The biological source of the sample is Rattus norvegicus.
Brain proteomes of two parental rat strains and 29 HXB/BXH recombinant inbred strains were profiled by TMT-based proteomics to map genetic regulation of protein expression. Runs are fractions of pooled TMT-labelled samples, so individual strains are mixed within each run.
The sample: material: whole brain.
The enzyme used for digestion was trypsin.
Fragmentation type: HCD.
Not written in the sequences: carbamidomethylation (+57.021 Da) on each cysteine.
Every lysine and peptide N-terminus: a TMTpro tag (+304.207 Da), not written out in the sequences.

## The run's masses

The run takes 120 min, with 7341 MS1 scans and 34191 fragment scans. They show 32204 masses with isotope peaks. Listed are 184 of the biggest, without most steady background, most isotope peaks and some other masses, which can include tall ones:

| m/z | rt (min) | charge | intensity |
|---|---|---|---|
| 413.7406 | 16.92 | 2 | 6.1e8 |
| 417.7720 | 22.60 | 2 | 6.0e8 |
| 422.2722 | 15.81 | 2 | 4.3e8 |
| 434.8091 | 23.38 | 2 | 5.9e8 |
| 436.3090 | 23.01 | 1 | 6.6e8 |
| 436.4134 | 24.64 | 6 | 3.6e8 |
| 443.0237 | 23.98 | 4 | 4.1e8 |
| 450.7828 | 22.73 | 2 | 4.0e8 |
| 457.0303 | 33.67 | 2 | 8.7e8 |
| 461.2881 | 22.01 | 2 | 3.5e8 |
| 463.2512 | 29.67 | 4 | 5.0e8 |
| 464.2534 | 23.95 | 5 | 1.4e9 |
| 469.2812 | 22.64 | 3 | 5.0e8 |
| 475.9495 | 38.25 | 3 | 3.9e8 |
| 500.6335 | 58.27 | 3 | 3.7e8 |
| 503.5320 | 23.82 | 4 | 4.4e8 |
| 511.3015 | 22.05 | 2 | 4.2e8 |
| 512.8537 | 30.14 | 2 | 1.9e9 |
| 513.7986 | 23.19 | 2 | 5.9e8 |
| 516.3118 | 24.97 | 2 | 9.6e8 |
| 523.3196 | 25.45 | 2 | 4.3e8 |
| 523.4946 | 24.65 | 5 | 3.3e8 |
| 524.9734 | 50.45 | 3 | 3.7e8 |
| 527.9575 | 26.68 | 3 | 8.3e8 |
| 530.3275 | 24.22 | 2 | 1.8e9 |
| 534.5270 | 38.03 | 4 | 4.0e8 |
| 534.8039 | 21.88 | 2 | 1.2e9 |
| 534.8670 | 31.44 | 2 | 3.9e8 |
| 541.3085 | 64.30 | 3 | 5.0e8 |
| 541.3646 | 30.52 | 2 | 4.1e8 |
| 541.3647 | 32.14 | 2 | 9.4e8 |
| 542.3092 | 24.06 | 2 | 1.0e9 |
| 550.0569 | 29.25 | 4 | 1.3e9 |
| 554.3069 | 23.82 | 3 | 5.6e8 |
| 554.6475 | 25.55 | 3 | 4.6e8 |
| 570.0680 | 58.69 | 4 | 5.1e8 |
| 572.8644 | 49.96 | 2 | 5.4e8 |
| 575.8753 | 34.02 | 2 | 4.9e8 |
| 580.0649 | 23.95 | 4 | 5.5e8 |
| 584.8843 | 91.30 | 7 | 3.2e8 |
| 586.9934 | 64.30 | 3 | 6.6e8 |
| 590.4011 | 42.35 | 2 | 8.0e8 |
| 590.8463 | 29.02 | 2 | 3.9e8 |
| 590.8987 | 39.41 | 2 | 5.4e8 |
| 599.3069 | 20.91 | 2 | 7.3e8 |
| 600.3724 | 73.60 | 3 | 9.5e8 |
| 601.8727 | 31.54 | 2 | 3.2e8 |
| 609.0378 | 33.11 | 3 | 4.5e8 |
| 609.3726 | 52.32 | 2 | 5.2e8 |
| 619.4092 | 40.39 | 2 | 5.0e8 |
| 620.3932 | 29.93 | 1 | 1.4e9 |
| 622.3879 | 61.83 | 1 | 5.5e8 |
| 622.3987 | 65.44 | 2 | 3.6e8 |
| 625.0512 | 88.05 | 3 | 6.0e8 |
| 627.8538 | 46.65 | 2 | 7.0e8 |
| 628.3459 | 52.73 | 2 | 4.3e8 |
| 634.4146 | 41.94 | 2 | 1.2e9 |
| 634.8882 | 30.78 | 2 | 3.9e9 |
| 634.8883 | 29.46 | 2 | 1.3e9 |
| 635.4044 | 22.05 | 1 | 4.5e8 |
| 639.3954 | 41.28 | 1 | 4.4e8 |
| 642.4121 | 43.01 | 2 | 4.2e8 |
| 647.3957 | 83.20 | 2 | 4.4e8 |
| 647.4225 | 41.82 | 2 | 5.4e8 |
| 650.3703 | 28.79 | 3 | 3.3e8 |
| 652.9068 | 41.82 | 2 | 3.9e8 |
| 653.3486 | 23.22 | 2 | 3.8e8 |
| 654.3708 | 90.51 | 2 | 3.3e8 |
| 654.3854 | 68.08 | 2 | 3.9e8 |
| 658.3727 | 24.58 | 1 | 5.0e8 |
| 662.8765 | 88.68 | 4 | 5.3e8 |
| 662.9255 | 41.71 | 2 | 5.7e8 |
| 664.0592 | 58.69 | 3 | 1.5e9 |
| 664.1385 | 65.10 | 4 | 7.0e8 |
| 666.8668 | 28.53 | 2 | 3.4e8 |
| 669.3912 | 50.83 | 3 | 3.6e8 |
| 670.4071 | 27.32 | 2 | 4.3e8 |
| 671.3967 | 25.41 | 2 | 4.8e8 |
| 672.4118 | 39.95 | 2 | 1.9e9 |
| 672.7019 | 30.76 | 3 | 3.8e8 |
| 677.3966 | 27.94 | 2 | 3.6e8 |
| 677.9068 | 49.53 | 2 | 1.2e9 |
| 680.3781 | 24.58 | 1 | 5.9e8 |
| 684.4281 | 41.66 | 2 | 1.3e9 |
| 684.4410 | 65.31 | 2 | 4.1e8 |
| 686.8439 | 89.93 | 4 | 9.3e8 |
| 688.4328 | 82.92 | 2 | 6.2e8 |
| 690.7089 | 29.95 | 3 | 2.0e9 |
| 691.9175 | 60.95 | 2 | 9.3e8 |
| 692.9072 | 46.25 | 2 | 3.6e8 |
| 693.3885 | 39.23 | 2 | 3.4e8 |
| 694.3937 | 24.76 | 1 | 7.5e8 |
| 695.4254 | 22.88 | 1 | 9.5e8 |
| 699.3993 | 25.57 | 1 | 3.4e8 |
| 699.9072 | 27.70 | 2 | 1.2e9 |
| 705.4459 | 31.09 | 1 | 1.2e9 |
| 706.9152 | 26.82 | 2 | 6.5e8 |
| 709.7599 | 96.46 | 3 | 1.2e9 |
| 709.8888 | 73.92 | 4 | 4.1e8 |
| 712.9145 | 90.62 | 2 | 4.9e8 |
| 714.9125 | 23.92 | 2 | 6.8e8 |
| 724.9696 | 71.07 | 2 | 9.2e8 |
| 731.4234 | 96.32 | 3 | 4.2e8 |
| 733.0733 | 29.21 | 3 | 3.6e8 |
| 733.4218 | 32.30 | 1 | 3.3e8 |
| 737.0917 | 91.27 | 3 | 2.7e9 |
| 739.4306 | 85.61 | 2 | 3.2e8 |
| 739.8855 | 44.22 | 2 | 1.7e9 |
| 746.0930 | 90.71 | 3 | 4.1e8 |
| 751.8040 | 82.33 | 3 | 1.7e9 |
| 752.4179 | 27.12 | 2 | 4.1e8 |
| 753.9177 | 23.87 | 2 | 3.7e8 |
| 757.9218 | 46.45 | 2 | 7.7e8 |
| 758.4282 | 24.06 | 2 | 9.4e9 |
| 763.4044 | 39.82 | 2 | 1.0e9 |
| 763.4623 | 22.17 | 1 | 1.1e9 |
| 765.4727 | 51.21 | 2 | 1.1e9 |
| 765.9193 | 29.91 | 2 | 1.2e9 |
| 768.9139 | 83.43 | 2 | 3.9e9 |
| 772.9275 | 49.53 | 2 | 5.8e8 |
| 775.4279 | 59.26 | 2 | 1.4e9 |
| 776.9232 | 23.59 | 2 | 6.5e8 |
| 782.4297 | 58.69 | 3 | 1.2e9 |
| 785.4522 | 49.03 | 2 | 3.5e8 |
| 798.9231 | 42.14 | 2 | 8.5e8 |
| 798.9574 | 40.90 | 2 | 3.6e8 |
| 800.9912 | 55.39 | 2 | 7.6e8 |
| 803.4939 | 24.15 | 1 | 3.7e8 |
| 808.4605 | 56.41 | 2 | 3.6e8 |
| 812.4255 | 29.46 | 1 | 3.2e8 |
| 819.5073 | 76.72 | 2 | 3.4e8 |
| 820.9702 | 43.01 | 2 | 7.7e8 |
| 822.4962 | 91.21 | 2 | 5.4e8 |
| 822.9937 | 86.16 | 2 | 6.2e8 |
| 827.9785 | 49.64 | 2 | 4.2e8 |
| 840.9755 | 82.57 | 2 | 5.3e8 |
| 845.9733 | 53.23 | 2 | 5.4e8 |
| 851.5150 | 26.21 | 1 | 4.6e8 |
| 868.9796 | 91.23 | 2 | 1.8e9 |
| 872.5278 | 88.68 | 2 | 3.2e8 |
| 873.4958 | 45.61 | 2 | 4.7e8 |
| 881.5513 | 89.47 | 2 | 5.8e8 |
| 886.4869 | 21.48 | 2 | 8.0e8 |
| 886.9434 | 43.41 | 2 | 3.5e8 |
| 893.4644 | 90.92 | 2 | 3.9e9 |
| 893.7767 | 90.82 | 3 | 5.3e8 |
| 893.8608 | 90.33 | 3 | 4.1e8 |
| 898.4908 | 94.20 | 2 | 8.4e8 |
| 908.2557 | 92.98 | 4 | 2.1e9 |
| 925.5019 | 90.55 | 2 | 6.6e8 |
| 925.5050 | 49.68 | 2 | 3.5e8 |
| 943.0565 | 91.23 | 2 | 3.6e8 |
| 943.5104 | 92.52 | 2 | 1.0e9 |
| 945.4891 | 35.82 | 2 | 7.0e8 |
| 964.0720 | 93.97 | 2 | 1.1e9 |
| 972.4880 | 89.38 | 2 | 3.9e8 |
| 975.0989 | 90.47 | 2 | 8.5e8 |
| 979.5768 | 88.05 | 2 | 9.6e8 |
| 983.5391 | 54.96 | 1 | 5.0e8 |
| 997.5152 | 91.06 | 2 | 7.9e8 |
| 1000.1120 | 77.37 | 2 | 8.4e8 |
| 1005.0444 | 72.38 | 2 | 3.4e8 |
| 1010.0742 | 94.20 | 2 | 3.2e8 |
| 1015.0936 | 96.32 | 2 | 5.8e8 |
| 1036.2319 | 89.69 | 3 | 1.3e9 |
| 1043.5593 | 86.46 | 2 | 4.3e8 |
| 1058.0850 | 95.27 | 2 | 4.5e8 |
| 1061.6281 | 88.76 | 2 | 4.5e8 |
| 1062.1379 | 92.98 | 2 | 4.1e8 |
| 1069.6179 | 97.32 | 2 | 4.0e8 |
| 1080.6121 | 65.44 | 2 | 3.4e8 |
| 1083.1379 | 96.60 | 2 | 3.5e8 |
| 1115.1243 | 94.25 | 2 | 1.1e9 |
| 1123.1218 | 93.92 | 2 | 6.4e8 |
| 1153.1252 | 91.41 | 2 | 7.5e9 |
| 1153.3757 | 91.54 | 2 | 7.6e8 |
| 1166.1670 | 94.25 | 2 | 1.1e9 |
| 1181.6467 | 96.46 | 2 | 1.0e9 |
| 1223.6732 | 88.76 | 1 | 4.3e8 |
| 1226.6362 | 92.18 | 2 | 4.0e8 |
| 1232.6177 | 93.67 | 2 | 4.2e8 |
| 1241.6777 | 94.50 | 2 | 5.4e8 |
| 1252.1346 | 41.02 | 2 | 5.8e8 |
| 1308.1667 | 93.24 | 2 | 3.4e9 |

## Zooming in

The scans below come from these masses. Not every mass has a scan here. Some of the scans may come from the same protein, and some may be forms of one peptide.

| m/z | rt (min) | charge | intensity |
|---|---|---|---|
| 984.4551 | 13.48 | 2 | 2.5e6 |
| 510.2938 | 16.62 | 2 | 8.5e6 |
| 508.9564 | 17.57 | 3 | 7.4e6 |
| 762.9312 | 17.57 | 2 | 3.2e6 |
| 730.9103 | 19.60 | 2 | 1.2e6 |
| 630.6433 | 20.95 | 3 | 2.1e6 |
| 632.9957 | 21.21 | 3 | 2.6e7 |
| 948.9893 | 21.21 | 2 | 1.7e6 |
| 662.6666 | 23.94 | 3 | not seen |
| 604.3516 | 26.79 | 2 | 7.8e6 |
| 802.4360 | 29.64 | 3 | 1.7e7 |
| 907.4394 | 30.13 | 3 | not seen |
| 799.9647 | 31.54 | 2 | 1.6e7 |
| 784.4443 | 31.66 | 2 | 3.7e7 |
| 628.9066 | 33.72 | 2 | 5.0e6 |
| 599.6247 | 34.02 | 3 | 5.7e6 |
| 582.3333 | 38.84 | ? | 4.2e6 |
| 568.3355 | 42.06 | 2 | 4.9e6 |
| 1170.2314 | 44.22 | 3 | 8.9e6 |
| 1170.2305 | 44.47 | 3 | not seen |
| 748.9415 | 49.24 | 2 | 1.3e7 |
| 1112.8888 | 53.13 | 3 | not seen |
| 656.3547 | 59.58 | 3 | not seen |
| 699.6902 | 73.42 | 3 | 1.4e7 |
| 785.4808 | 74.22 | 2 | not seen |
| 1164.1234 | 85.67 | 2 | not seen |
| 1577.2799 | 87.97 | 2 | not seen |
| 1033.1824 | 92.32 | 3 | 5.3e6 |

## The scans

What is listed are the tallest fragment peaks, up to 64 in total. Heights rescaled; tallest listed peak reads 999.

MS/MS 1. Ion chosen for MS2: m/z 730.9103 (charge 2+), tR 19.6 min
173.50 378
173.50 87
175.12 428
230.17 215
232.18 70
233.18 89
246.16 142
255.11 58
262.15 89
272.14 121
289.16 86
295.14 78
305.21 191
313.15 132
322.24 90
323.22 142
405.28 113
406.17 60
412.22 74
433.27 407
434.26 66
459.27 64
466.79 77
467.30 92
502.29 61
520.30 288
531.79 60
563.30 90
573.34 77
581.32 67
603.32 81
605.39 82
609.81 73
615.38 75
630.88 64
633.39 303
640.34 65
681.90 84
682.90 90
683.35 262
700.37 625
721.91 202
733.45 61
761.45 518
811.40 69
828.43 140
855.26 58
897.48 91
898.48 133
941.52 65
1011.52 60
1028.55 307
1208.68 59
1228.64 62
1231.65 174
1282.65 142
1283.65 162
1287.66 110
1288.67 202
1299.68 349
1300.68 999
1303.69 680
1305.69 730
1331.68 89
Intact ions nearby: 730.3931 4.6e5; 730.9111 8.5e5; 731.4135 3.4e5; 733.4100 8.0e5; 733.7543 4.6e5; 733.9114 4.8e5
Explained peaks:
ion	m/z
y1	175.12
y2-NH3	272.14
y2	289.16
whole tag	305.21
int PGSA	313.15
a1	405.28
int PGSAV	412.22
b1	433.27
y4	459.27
b2-H2O	502.29
b2	520.30
y6	603.32
a3	605.39
b3-H2O	615.38
b3	633.39
y7-NH3	683.35
y7	700.37
prec-H2O^2	721.91
a4	733.45
b4	761.45
y8-NH3	811.40
y8	828.43
y9	941.52
y10-NH3	1011.52
y10	1028.55
Match: QSIQPGSAVNR
Reliability: 0.99
From: Plexin-B1 (Plxnb1, D3ZDX5)

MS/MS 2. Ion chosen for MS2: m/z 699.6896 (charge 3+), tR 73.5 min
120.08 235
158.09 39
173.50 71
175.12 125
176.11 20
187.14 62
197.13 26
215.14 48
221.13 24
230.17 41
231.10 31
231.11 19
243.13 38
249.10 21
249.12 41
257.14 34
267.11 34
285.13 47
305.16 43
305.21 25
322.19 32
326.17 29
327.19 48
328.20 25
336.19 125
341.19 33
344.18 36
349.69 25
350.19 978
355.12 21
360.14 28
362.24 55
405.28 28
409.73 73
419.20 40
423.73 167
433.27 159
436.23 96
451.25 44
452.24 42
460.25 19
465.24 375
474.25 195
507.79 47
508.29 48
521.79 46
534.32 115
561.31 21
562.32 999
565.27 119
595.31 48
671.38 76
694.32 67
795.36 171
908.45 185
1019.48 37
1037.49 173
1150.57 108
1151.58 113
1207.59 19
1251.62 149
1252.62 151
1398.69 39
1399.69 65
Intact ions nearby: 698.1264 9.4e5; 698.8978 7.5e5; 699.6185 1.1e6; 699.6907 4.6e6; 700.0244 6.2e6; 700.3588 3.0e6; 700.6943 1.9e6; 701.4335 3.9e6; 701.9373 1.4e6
Explained peaks:
ion	m/z
Imm-F	120.08
y1-NH3	158.09
y1	175.12
int TI-CO	187.14
int TI-H2O	197.13
int TI	215.14
int FT-CO	221.13
int TE	231.10
int FT-H2O	231.11
int IE	243.13
int EH-H2O	249.10
int FT	249.12
int HF-CO	257.14
int EH	267.11
int HF	285.13
y2-NH3	305.16
whole tag	305.21
y2	322.19
int TIE-H2O	326.17
b4-H2O^2	341.19
int TIE	344.18
b4^2	350.19
int TEE	360.14
b1	362.24
a2	405.28
y3-NH3	419.20
b5^2	423.73
b2	433.27
y3	436.23
b6-H2O^2	465.24
b6^2	474.25
b7-H2O^2	521.79
a3	534.32
b3	562.32
y4	565.27
b8^2	595.31
y5	694.32
y6	795.36
y7	908.45
y8-H2O	1019.48
y8	1037.49
y9	1150.57
y9 M+1	1151.58
y10	1251.62
y10 M+1	1252.62
y11	1398.69
y11 M+1	1399.69
Match: GAEHFTIELTEENFR
Reliability: 0.99
From: ERC protein 2 (Erc2, Q8K3M6)

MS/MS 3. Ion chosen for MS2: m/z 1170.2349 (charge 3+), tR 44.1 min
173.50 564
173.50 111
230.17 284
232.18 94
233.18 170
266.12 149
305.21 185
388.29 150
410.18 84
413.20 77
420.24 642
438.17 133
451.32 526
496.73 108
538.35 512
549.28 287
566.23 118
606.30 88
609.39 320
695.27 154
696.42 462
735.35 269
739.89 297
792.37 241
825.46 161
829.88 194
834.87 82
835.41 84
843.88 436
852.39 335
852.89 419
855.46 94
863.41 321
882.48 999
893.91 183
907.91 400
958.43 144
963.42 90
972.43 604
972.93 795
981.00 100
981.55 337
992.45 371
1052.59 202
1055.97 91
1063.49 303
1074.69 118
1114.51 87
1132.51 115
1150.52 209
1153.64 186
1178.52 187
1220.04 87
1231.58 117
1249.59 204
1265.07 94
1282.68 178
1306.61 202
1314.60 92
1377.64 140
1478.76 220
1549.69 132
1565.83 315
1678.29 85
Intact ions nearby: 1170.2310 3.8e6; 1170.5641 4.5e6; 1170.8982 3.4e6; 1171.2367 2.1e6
Explained peaks:
ion	m/z
int HQ	266.12
whole tag	305.21
int EPSV	413.20
b1	420.24
int GDHQ	438.17
y1	451.32
y2	538.35
b2	549.28
b3	606.30
y3	609.39
y4	696.42
b4	735.35
b5	792.37
y5	825.46
b15-H2O^2	834.87
a6	835.41
b15^2	843.88
b6	863.41
y6	882.48
b16^2	907.91
b17-H2O^2	963.42
b17^2	972.43
b17^2 M+1	972.93
y7	981.55
b7	992.45
y8	1052.59
b19-NH3^2	1055.97
b8	1063.49
b9-H2O	1132.51
b9	1150.52
y9	1153.64
b21^2	1178.52
b22-H2O^2	1220.04
b10-H2O	1231.58
b10	1249.59
y10	1282.68
b11	1306.61
b12	1377.64
b14	1549.69
y13	1565.83
Match: DEGEGAEASVGAGDHQEPSVETAVGESASK
Reliability: 0.99
From: A-kinase anchor protein 12 (Akap12, Q5QD51)

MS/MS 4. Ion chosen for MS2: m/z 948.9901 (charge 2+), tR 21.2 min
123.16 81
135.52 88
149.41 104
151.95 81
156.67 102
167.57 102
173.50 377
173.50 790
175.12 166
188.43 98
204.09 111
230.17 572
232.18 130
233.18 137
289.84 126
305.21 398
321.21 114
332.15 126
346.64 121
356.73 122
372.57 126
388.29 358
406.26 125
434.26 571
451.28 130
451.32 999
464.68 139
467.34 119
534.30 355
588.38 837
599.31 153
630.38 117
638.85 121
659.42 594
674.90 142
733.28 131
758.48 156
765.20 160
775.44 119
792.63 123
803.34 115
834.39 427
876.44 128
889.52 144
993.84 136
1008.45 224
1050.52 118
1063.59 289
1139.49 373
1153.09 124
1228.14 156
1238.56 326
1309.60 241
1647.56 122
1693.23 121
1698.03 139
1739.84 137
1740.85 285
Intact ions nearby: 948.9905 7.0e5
Explained peaks:
ion	m/z
whole tag	305.21
a1	406.26
b1	434.26
y1	451.32
y2	588.38
y3	659.42
y4	758.48
b5	834.39
y5	889.52
b7	1008.45
y7	1063.59
b8	1139.49
b9	1238.56
b10	1309.60
Match: ENNGDSSMVAHK
Reliability: 0.99
From: Protein phosphatase 1E (Ppm1e, Q80Z30)

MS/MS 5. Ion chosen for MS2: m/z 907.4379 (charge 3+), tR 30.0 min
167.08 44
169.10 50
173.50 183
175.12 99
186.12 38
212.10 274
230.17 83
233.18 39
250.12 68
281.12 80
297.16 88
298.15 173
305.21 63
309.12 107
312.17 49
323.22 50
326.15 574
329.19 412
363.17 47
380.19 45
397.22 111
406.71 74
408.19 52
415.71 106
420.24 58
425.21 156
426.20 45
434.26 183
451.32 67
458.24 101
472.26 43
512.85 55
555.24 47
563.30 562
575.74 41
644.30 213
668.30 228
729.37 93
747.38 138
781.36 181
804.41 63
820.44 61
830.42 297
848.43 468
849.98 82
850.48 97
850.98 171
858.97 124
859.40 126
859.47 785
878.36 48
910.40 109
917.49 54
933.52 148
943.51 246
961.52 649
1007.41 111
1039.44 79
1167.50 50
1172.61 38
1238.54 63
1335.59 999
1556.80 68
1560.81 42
Explained peaks:
ion	m/z
int PA	169.10
y1	175.12
int PN	212.10
int PAQ	297.16
whole tag	305.21
y3-NH3	312.17
int PNN	326.15
y3	329.19
int PNNV	425.21
int PAQE	426.20
b1	434.26
y4	458.24
int PAQEE	555.24
b2	563.30
y10-NH3^2	575.74
y6	644.30
y12^2	668.30
b4-H2O	729.37
b4	747.38
y7	781.36
a5	820.44
b5-H2O	830.42
b5	848.43
y8	910.40
a6	933.52
b6-H2O	943.51
b6	961.52
y9	1039.44
y10	1167.50
b8	1172.61
y11	1238.54
y12	1335.59
Match: EEPSTLPNNVPAQEEHGEEPGR
Reliability: 0.99
From: A-kinase anchor protein 12 (Akap12, Q5QD51)

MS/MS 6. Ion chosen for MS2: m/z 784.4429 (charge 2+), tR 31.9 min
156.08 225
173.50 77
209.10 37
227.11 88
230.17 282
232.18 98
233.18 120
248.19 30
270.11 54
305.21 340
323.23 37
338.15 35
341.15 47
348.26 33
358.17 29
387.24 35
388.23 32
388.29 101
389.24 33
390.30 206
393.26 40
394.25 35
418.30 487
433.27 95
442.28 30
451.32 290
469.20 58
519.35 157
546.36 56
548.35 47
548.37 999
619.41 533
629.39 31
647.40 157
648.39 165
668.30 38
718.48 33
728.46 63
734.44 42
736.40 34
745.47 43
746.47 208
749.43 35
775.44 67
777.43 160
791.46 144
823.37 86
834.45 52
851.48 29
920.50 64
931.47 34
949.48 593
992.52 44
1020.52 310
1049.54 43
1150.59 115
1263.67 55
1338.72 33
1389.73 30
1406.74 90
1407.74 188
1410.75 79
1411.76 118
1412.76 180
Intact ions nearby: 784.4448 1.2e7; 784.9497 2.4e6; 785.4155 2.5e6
Explained peaks:
ion	m/z
whole tag	305.21
int GDAP	341.15
a1	390.30
b1	418.30
y1	451.32
b2	519.35
y2	548.37
y3	619.41
b3	648.39
y4	734.44
a4	749.43
prec-H2O^2	775.44
b4	777.43
y5	791.46
b5	834.45
y6	920.50
b6-H2O	931.47
b6	949.48
a7	992.52
b7	1020.52
y7	1049.54
y8	1150.59
Match: LTEEGDAPK
Reliability: 0.99
From: A-kinase anchor protein 12 (Akap12, Q5QD51)

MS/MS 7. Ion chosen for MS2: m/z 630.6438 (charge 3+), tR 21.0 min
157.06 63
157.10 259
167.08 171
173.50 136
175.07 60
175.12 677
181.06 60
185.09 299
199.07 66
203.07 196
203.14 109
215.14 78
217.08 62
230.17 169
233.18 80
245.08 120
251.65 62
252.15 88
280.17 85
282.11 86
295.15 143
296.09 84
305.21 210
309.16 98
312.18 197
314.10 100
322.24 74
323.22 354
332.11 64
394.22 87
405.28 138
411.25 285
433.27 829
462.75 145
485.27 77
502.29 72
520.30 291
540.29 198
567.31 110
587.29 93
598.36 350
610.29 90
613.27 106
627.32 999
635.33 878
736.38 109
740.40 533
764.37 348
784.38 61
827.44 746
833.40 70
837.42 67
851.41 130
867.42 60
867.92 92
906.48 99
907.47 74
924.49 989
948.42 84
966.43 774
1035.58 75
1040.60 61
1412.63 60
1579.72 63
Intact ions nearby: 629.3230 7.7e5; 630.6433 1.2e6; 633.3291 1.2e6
Explained peaks:
ion	m/z
int PS-CO	157.10
int PS-H2O	167.08
int SD-CO	175.07
y1	175.12
int PS	185.09
int ES-H2O	199.07
int SD	203.07
int ES	217.08
int DE	245.08
y2-NH3	295.15
whole tag	305.21
y2	312.18
int SDE-H2O	314.10
int SDE	332.11
y3-NH3	394.22
a1	405.28
y3	411.25
b1	433.27
y8^2	462.75
b2-H2O	502.29
b2	520.30
y4	540.29
y5-NH3	610.29
y5	627.32
b3	635.33
a4	736.38
y6	740.40
b4	764.37
y7	827.44
b5-H2O	833.40
b5	851.41
y8-H2O	906.48
y8-NH3	907.47
y8	924.49
b6-H2O	948.42
b6	966.43
Match: QSDESDPSLSEVHR
Reliability: 0.99
From: a variant or close relative of Kinesin family member 21A (Kif21a, A0A8I6A1X3)

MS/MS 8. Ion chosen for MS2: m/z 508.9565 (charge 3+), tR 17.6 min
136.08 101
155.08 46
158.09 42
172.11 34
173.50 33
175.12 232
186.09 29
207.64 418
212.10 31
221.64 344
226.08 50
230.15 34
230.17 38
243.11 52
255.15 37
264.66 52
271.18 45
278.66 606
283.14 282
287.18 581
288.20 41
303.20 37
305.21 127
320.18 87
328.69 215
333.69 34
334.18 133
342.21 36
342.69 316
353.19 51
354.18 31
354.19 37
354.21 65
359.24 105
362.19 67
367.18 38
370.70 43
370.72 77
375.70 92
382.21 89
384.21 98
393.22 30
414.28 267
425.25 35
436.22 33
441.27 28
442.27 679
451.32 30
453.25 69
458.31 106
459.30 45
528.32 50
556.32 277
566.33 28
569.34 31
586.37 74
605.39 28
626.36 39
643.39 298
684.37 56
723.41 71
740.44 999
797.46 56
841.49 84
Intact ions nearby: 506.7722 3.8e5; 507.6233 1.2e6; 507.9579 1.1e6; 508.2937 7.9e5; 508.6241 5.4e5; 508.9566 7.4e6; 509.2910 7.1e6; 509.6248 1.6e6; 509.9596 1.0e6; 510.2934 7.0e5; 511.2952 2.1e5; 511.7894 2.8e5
Explained peaks:
ion	m/z
int PG	155.08
y1-NH3	158.09
y1	175.12
int GQ	186.09
b1^2	221.64
int NQ	243.11
y2-NH3	271.18
b2^2	278.66
int PGQ	283.14
y2	288.20
whole tag	305.21
b3-H2O^2	333.69
b3-NH3^2	334.18
y3-NH3	342.21
b3^2	342.69
y3	359.24
y7^2	370.72
int PGQV	382.21
b4-H2O^2	384.21
b4^2	393.22
a1	414.28
b1	442.27
int PGQVA	453.25
y4	458.31
a2	528.32
b2	556.32
int PGQVAL	566.33
y5-NH3	569.34
y5	586.37
y6-NH3	626.36
y6	643.39
b3	684.37
y7-NH3	723.41
y7	740.44
y8	841.49
Match: HNQTPGQVALR
Reliability: 0.99
From: Aldo-keto reductase family 1 member C15 (Akr1c15, D3ZF77)

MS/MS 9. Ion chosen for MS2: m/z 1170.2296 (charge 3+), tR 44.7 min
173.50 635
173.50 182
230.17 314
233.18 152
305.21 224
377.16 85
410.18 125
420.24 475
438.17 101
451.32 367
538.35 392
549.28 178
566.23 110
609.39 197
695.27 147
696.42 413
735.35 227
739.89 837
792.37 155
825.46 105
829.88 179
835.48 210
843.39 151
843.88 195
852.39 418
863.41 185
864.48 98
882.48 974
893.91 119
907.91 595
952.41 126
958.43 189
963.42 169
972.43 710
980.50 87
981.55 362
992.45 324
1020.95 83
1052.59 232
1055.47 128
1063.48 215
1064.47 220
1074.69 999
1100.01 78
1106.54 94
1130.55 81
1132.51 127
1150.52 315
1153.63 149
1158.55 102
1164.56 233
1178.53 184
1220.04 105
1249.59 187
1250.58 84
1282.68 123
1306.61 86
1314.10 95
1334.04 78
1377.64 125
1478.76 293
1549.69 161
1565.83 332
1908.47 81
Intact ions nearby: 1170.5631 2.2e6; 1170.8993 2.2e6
Same precursor as scan 3. Shared peaks include scan 3's y4, y5, y6, y7, y8, y9, y10 and y13.
Explained peaks:
ion	m/z
whole tag	305.21
b1	420.24
int GDHQ	438.17
y1	451.32
y2	538.35
b2	549.28
y3	609.39
y4	696.42
b4	735.35
b5	792.37
y5	825.46
b15^2	843.88
b6	863.41
y6-H2O	864.48
y6	882.48
b16^2	907.91
b17-H2O^2	963.42
b17^2	972.43
y16^2	980.50
y7	981.55
b7	992.45
b18^2	1020.95
y8	1052.59
b19-H2O^2	1055.47
b8	1063.48
b19^2	1064.47
y20^2	1130.55
b9-H2O	1132.51
b9	1150.52
y9	1153.63
prec-NH3^3	1164.56
b21^2	1178.53
b22-H2O^2	1220.04
b10	1249.59
y10	1282.68
b11	1306.61
b24^2	1314.10
b12	1377.64
b14	1549.69
y13	1565.83
Match: DEGEGAEASVGAGDHQEPSVETAVGESASK
Reliability: 0.99
From: A-kinase anchor protein 12 (Akap12, Q5QD51)

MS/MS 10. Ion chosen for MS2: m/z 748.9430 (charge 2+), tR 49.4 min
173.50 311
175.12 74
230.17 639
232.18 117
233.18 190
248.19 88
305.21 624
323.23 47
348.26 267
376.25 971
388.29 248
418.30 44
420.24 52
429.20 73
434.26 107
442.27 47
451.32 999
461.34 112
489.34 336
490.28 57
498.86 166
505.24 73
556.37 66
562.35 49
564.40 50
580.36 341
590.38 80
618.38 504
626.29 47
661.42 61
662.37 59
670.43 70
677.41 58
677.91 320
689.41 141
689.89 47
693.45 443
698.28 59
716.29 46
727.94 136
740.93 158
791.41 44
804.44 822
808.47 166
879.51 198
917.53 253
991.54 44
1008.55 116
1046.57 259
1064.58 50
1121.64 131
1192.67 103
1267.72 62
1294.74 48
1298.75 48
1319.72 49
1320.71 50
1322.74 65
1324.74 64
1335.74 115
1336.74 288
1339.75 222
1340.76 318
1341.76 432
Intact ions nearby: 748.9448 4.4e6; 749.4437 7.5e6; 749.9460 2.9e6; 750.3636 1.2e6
Explained peaks:
ion	m/z
whole tag	305.21
a1	348.26
b1	376.25
int IEAD	429.20
y1	451.32
a2	461.34
b2	489.34
y2-H2O	562.35
y2	580.36
a3	590.38
b3	618.38
a4	661.42
b4	689.41
y3	693.45
b5	804.44
y4	808.47
y5	879.51
b6	917.53
y6	1008.55
b7	1046.57
y7	1121.64
Match: AIEADIEK
Reliability: 0.99
From: 5'-nucleotidase domain containing 3 (Nt5dc3, D3ZAI6)

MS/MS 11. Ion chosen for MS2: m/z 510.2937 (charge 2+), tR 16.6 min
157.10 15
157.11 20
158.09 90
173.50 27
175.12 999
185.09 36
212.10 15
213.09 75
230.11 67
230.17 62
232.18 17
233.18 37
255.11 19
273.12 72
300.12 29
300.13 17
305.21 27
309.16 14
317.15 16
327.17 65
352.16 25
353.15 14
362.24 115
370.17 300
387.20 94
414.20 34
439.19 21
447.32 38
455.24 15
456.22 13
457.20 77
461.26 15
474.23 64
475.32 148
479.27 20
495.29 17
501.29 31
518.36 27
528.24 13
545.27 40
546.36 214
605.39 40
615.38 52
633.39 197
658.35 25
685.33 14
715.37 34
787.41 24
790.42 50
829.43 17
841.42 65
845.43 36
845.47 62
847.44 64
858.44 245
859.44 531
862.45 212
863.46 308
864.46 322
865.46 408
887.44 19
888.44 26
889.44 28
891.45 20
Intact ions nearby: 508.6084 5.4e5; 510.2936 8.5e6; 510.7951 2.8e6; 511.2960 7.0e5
Explained peaks:
ion	m/z
int SP-CO	157.10
y1-H2O	157.11
y1-NH3	158.09
y1	175.12
int SP	185.09
int PD	213.09
y2-NH3	273.12
int SPD	300.12
whole tag	305.21
b1	362.24
y3-NH3	370.17
y3	387.20
a2	447.32
y4-H2O	456.22
y4-NH3	457.20
y4	474.23
b2	475.32
prec-H2O^2	501.29
a3	518.36
y5-NH3	528.24
y5	545.27
b3	546.36
a4	605.39
b4-H2O	615.38
b4	633.39
y6	658.35
b6	845.47
Match: GLASPDR
Reliability: 0.98
From: A-kinase anchor protein 12 (Akap12, Q5QD51)

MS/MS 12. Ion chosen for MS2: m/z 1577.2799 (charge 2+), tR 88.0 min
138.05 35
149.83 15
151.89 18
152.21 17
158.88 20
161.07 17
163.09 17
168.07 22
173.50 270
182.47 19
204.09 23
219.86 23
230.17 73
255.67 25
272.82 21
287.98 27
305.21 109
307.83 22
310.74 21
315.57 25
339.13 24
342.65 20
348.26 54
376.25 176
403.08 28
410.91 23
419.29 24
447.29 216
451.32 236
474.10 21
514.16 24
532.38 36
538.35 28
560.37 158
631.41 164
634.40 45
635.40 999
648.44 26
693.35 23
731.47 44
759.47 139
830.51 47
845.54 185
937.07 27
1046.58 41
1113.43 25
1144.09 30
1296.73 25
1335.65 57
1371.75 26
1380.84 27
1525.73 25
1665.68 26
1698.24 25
Explained peaks:
ion	m/z
whole tag	305.21
a1	348.26
b1	376.25
a2	419.29
b2	447.29
y1	451.32
a3	532.38
y2	538.35
b3	560.37
b4	631.41
y3	635.40
a5	731.47
b5	759.47
b6	830.51
y5	845.54
b8	1046.58
b10	1335.65
Match: AALAQATDCEVEQWNSDDPIPSK
Reliability: 0.98
From: RCG54768, isoform CRA_b (rCG_54768, A6IJ79)

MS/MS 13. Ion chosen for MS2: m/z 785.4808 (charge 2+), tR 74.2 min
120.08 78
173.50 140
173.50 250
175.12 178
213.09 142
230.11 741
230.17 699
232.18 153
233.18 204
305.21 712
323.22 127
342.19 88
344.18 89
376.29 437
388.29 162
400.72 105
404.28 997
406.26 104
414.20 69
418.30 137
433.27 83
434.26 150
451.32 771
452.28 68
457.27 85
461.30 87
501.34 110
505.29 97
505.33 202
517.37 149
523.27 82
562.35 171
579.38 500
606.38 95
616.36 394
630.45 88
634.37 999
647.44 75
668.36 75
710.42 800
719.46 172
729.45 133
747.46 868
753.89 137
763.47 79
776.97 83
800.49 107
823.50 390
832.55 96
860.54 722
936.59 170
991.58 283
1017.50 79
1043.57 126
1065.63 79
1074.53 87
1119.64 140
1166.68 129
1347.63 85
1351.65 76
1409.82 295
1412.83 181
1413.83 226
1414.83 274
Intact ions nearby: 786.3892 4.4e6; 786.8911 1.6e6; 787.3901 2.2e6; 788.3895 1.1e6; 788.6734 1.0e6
Explained peaks:
ion	m/z
whole tag	305.21
int TEI	344.18
a1	376.29
b1	404.28
y1	451.32
int TEII	457.27
b2	505.33
y2-NH3	562.35
y2	579.38
a3	606.38
b3-H2O	616.36
b3	634.37
y3	710.42
a4	719.46
b4-H2O	729.45
b4	747.46
prec-NH3^2	776.97
y4	823.50
a5	832.55
b5	860.54
y5	936.59
b6	991.58
y6	1065.63
b7	1119.64
y7	1166.68
Match: VTEIIMQK
Reliability: 0.99
From: Kinesin family member 21A (Kif21a, A0A8I6A1X3)

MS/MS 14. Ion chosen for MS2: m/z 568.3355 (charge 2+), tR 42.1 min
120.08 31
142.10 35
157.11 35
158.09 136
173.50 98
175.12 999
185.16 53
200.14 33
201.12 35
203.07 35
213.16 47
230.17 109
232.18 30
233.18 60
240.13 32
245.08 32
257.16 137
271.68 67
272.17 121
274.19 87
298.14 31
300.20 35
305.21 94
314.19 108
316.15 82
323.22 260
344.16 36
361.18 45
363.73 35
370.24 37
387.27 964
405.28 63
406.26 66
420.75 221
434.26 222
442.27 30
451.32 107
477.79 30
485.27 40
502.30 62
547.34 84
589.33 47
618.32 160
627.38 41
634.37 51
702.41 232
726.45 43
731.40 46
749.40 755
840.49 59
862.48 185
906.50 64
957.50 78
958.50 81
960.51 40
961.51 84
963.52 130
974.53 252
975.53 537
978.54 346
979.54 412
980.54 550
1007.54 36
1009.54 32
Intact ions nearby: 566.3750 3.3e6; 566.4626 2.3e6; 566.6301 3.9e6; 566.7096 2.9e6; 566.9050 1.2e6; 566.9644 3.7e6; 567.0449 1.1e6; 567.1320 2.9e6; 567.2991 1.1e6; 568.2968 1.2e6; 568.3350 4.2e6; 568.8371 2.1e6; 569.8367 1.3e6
Explained peaks:
ion	m/z
y1-H2O	157.11
y1-NH3	158.09
y1	175.12
int IV-CO	185.16
int IS	201.12
int SD	203.07
int IV	213.16
y2-NH3	257.16
y2	274.19
int ISD-H2O	298.14
whole tag	305.21
int ISD	316.15
y3-NH3	370.24
y3	387.27
a1	406.26
b1	434.26
y4-NH3	485.27
y4	502.30
b2	547.34
y5	589.33
b3	634.37
y6	702.41
b4	749.40
b5	862.48
Match: EISDIVR
Reliability: 0.99
From: Tyrosine-protein kinase (Abl1, E9PT20)

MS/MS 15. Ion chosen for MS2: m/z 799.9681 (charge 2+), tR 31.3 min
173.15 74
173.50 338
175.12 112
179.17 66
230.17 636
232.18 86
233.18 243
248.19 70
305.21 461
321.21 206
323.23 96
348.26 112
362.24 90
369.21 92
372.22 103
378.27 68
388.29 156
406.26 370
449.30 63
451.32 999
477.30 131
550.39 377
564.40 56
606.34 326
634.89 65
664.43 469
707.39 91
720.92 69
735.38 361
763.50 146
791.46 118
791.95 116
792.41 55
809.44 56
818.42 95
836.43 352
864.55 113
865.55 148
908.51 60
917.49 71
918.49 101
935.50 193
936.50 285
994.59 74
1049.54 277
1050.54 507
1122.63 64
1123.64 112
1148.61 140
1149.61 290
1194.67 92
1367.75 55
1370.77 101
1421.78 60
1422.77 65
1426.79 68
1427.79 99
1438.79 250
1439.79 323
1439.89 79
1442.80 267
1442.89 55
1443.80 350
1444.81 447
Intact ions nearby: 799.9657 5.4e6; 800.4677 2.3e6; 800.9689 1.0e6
Explained peaks:
ion	m/z
whole tag	305.21
a1	378.27
b1	406.26
a2	449.30
y1	451.32
b2	477.30
y2	550.39
b3	606.34
y3	664.43
a4	707.39
b4	735.38
y4	763.50
b5-H2O	818.42
b5	836.43
y5	864.55
b6-H2O	917.49
b6	935.50
b7	1049.54
y7	1122.63
b8	1148.61
Match: TAEETVNVK
Reliability: 0.99
From: WD repeat domain 47 (Wdr47, G3V9M3)

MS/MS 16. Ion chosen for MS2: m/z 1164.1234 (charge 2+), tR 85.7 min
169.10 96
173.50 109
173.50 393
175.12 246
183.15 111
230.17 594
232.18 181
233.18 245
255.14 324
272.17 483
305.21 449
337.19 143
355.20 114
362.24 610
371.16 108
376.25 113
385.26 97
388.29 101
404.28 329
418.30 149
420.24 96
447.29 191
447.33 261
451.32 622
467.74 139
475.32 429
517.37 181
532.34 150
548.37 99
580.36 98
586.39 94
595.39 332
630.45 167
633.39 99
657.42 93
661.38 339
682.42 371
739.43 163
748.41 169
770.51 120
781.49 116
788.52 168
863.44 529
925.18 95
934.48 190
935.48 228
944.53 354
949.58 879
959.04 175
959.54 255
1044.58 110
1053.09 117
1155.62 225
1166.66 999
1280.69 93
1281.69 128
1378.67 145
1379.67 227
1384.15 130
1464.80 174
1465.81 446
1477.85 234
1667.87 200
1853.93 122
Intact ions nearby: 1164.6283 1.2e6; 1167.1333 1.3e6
Explained peaks:
ion	m/z
y1	175.12
y2-NH3	255.14
y2	272.17
whole tag	305.21
int PAVS	355.20
b1	362.24
y3	385.26
a2	447.33
b2	475.32
b3	532.34
y5	595.39
a4	633.39
b4	661.38
y6	682.42
b5	748.41
y7	781.49
b6	863.44
b7	934.48
y9	949.58
prec-NH3^2	1155.62
y12	1280.69
y12 M+1	1281.69
b11	1378.67
b11 M+1	1379.67
y14	1464.80
Match: GLGESDALDSEPAVSPLLPR
Reliability: 0.99
From: Tyrosine-protein kinase (Abl1, E9PT20)

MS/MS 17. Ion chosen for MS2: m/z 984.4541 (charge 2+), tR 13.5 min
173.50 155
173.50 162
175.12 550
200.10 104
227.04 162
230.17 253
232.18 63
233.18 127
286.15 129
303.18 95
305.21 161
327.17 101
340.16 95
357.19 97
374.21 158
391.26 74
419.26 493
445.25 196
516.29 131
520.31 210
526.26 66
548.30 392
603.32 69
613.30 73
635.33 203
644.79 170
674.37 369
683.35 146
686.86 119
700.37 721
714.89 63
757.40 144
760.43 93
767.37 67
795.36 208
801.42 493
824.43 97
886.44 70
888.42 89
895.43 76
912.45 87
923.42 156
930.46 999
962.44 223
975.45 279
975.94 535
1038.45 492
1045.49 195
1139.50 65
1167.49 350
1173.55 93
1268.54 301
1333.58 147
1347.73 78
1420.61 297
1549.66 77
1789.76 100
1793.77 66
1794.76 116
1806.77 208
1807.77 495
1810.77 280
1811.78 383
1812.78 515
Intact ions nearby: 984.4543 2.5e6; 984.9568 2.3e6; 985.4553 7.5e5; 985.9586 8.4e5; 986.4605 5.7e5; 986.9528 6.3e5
Explained peaks:
ion	m/z
y1	175.12
int AQ	200.10
y2-NH3	286.15
y2	303.18
whole tag	305.21
int PSAA	327.17
y3-NH3	357.19
y3	374.21
a1	391.26
b1	419.26
y4	445.25
y5	516.29
a2	520.31
int PSAAAQ	526.26
b2	548.30
y6	603.32
b3	635.33
y7-NH3	683.35
y7	700.37
a4	767.37
b4	795.36
y8	801.42
a5	895.43
y9-H2O	912.45
b5	923.42
y9	930.46
prec-H2O^2	975.45
prec-NH3^2	975.94
b6	1038.45
y10	1045.49
a7	1139.50
b7	1167.49
y11	1173.55
b8	1268.54
y12	1333.58
y13	1420.61
y14	1549.66
Match: NESCQDETPSAAAQR
Reliability: 0.99
From: A-kinase anchor protein 12 (Akap12, Q5QD51)

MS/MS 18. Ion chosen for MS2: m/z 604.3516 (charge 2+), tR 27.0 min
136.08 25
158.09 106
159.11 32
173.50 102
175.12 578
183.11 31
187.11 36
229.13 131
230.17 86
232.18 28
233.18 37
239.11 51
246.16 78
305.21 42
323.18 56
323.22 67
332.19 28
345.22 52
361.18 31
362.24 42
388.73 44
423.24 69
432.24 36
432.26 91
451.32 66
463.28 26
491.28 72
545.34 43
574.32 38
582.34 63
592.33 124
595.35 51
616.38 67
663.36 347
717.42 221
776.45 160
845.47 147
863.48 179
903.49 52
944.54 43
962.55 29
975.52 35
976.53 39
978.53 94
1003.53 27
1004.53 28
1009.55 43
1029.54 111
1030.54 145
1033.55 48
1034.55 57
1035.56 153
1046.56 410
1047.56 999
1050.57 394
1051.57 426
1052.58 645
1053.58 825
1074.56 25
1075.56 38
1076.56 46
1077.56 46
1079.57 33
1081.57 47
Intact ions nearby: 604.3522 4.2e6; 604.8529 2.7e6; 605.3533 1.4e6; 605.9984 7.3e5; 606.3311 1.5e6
Explained peaks:
ion	m/z
y1-NH3	158.09
y1	175.12
y2-NH3	229.13
y2	246.16
whole tag	305.21
y3	345.22
b1	362.24
y4	432.26
a2	463.28
b2	491.28
y5	545.34
b3-H2O	574.32
b3	592.33
prec-H2O^2	595.35
y6	616.38
b4	663.36
y7	717.42
b5	776.45
b6-H2O	845.47
b6	863.48
b7-H2O	944.54
b7	962.55
Match: GETALSVAR
Reliability: 0.99
From: Oxaloacetate tautomerase Fahd2a, mitochondrial (Fahd2a, B2RYW9)

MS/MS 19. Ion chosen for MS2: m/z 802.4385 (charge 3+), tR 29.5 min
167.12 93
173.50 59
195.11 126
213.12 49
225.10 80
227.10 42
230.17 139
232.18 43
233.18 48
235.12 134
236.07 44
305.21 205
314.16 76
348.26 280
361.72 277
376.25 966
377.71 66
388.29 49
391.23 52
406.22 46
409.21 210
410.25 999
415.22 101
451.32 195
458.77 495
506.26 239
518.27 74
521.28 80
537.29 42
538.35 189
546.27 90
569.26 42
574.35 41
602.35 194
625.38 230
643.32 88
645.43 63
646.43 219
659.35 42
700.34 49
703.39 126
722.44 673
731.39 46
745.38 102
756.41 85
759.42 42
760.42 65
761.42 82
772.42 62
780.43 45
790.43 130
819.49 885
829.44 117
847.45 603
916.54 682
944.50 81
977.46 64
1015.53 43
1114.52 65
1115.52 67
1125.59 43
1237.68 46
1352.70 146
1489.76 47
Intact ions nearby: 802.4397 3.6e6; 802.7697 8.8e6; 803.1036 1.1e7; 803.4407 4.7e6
Explained peaks:
ion	m/z
int PP-CO	167.12
int PP	195.11
int PE	227.10
int HP	235.12
whole tag	305.21
a1	348.26
y4^2	361.72
b1	376.25
int PPPV	391.23
int PPVD	409.21
y5^2	410.25
y1	451.32
y6^2	458.77
int PPPVD	506.26
y2	538.35
int PPVDH	546.27
int PETSGP	569.26
a3	574.35
b3	602.35
y3	625.38
int PPPVDH	643.32
b4	703.39
y4	722.44
b12^2	745.38
b5-H2O	772.42
b5	790.43
y5	819.49
b6-H2O	829.44
b6	847.45
y6	916.54
b7	944.50
y17^2	1015.53
b10	1237.68
b11	1352.70
b12	1489.76
Match: APETSGPPPVDHPPPSSK
Reliability: 0.99
From: Steroid receptor RNA activator 1 (Sra1, Q6QGW5)

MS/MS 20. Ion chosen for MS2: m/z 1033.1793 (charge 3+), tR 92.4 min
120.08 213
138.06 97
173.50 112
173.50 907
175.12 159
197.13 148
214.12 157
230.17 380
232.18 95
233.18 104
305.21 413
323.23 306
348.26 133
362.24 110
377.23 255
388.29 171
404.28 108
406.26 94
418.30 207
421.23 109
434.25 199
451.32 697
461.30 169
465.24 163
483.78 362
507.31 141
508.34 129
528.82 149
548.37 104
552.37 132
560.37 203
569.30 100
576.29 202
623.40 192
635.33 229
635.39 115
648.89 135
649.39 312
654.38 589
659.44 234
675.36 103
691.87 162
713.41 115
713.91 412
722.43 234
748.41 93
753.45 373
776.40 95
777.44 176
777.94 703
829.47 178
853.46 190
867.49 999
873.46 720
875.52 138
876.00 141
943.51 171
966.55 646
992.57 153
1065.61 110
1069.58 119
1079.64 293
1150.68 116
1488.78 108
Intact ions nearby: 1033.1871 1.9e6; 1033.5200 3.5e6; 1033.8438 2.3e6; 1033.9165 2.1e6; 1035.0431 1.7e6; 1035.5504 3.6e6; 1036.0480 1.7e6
Explained peaks:
ion	m/z
Imm-F	120.08
y1	175.12
whole tag	305.21
b1	406.26
b2	507.31
y5-CH4SO	576.29
b3	654.38
y6-CH4SO	675.36
b4	753.45
y7-CH4SO	776.40
b5	867.49
y8-CH4SO	873.46
b6	966.55
b7	1079.64
b8	1150.68
Match: TTFVNVIASGQFSEDM[Oxidation]IPTVGFNM[Oxidation]R
Reliability: 0.90
From: ADP-ribosylation factor-like protein 8B (Arl8b, Q66HA6)

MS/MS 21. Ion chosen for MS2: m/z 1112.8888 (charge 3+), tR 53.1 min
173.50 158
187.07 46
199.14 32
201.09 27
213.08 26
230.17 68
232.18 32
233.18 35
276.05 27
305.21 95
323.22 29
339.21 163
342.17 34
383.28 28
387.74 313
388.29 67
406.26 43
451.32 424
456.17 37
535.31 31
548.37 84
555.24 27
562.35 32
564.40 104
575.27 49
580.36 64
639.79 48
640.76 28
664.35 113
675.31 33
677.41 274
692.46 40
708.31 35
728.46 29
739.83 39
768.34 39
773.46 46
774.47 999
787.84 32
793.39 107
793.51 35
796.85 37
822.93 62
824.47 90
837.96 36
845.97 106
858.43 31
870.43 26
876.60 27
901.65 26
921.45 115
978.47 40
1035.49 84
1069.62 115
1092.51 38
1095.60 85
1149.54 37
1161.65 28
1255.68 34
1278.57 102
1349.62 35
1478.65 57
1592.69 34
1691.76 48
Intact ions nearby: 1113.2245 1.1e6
Explained peaks:
ion	m/z
int GE	187.07
int VV	199.14
int EA	201.09
whole tag	305.21
y3^2	339.21
y4^2	387.74
b1	406.26
y1	451.32
b2	535.31
y2-H2O	562.35
y2	580.36
b3	664.35
y3	677.41
y4	774.47
b4	793.39
b5	921.45
b6	978.47
b7	1035.49
b8	1092.51
b9	1149.54
b10	1278.57
b11	1349.62
b12	1478.65
b14	1592.69
b15	1691.76
Match: TEEEQGGGGEAEGGVVVEGTGESLPPEK
Reliability: 0.99
From: A-kinase anchor protein 12 (Akap12, Q5QD51)

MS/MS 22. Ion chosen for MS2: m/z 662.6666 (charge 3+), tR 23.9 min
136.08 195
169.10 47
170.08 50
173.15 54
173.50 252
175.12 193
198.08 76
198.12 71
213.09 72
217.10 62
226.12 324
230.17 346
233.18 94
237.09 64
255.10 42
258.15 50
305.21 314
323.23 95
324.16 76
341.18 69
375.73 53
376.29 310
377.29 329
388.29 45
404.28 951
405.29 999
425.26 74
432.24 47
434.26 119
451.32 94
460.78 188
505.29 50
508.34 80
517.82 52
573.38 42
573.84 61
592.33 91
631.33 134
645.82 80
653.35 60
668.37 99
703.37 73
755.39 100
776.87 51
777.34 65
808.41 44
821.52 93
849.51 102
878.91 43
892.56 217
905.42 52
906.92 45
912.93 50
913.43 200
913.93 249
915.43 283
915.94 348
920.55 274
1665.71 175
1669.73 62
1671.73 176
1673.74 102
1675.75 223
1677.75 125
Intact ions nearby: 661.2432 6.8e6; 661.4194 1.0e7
Explained peaks:
ion	m/z
Imm-Y	136.08
whole tag	305.21
b1	434.26
y1	451.32
b2	505.29
y2	508.34
b3	592.33
y3	668.37
b4	755.39
y10^2	776.87
Match: EASYYRDECGK
Reliability: 0.90
From: ERC protein 2 (Erc2, Q8K3M6)

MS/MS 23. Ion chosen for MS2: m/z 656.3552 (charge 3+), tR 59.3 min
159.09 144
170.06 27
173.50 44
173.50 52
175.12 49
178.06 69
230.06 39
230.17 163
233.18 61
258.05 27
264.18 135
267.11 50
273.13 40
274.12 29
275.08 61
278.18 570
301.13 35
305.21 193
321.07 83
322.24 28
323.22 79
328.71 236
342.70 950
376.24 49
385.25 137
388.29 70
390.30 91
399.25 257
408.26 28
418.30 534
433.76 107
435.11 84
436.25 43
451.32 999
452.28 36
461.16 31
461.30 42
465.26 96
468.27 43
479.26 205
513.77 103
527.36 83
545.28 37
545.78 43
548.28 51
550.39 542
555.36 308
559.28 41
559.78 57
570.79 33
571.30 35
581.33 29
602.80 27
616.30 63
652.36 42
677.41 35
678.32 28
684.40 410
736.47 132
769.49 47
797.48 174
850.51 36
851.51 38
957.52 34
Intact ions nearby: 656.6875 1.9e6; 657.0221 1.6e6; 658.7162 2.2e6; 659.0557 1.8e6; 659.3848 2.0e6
Explained peaks:
ion	m/z
Imm-W	159.09
int HE	267.11
int NW-CO	273.13
int IC	274.12
int CN	275.08
b2^2	278.18
int NW	301.13
whole tag	305.21
int CC	321.07
b3^2	342.70
a1	390.30
b4^2	399.25
b1	418.30
int CCN	435.11
y1	451.32
int CNW	461.16
b5^2	479.26
a2	527.36
y2	550.39
b2	555.36
b6^2	559.28
b7^2	616.30
b3	684.40
y3	736.47
a4	769.49
b4	797.48
y4	850.51
y4 M+1	851.51
b5	957.52
Match: LHEICCNWVK
Reliability: 0.99
From: Protein phosphatase 1E (Ppm1e, Q80Z30)

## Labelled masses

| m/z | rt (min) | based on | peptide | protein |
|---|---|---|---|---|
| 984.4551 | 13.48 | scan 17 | NESCQDETPSAAAQR | Akap12 |
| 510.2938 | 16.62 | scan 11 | GLASPDR | Akap12 |
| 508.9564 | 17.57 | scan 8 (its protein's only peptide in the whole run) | HNQTPGQVALR | Akr1c15 (rests on one peptide) |
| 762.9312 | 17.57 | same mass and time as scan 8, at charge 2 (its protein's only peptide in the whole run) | HNQTPGQVALR | Akr1c15 (rests on one peptide) |
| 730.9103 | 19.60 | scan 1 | QSIQPGSAVNR | Plxnb1 |
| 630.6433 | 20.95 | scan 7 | QSDESDPSLSEVHR | a variant or close relative of Kif21a |
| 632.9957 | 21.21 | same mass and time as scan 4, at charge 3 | ENNGDSSMVAHK | Ppm1e |
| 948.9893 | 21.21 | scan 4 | ENNGDSSMVAHK | Ppm1e |
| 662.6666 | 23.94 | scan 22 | EASYYRDECGK | Erc2 |
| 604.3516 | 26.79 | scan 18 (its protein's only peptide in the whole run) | GETALSVAR | Fahd2a (rests on one peptide) |
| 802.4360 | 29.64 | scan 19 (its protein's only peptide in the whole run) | APETSGPPPVDHPPPSSK | Sra1 (rests on one peptide) |
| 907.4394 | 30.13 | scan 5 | EEPSTLPNNVPAQEEHGEEPGR | Akap12 |
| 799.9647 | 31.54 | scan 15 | TAEETVNVK | Wdr47 |
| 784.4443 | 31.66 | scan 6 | LTEEGDAPK | Akap12 |
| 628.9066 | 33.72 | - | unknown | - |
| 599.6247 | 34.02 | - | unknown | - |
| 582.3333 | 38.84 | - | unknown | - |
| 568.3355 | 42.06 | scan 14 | EISDIVR | Abl1 |
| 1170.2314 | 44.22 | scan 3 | DEGEGAEASVGAGDHQEPSVETAVGESASK | Akap12 |
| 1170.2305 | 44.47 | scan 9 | DEGEGAEASVGAGDHQEPSVETAVGESASK | Akap12 |
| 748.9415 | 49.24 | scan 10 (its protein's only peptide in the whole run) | AIEADIEK | Nt5dc3 (rests on one peptide) |
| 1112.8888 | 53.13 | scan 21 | TEEEQGGGGEAEGGVVVEGTGESLPPEK | Akap12 |
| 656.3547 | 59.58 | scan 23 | LHEICCNWVK | Ppm1e |
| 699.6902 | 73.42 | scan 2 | GAEHFTIELTEENFR | Erc2 |
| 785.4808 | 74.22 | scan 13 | VTEIIMQK | Kif21a |
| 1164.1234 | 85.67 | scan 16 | GLGESDALDSEPAVSPLLPR | Abl1 |
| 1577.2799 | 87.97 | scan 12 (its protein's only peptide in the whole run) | AALAQATDCEVEQWNSDDPIPSK | RCG54768, isoform CRA_b (A6IJ79) (rests on one peptide) |
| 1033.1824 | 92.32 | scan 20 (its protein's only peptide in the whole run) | TTFVNVIASGQFSEDM[Oxidation]IPTVGFNM[Oxidation]R | Arl8b (rests on one peptide) |

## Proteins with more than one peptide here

- Scans 2 and 22: 2 peptides of ERC protein 2 (Erc2, Q8K3M6). These scans cover residues 250-264 and 711-721 of its 957 residues.
- Scans 3, 5, 6, 9, 11, 17 and 21: 6 peptides of A-kinase anchor protein 12 (Akap12, Q5QD51). These scans cover residues 186-215, 405-432, 1187-1208, 1553-1574 and 1645-1653 of its 1687 residues.
- Scans 4 and 23: 2 peptides of Protein phosphatase 1E (Ppm1e, Q80Z30). These scans cover residues 206-215 and 453-464 of its 750 residues.
- Scans 7 and 13: 2 peptides of Kinesin family member 21A (Kif21a, A0A8I6A1X3) or of its close relatives.
- Scans 14 and 16: 2 peptides of Tyrosine-protein kinase (Abl1, E9PT20). These scans cover residues 574-593 and 1136-1142 of its 1143 residues.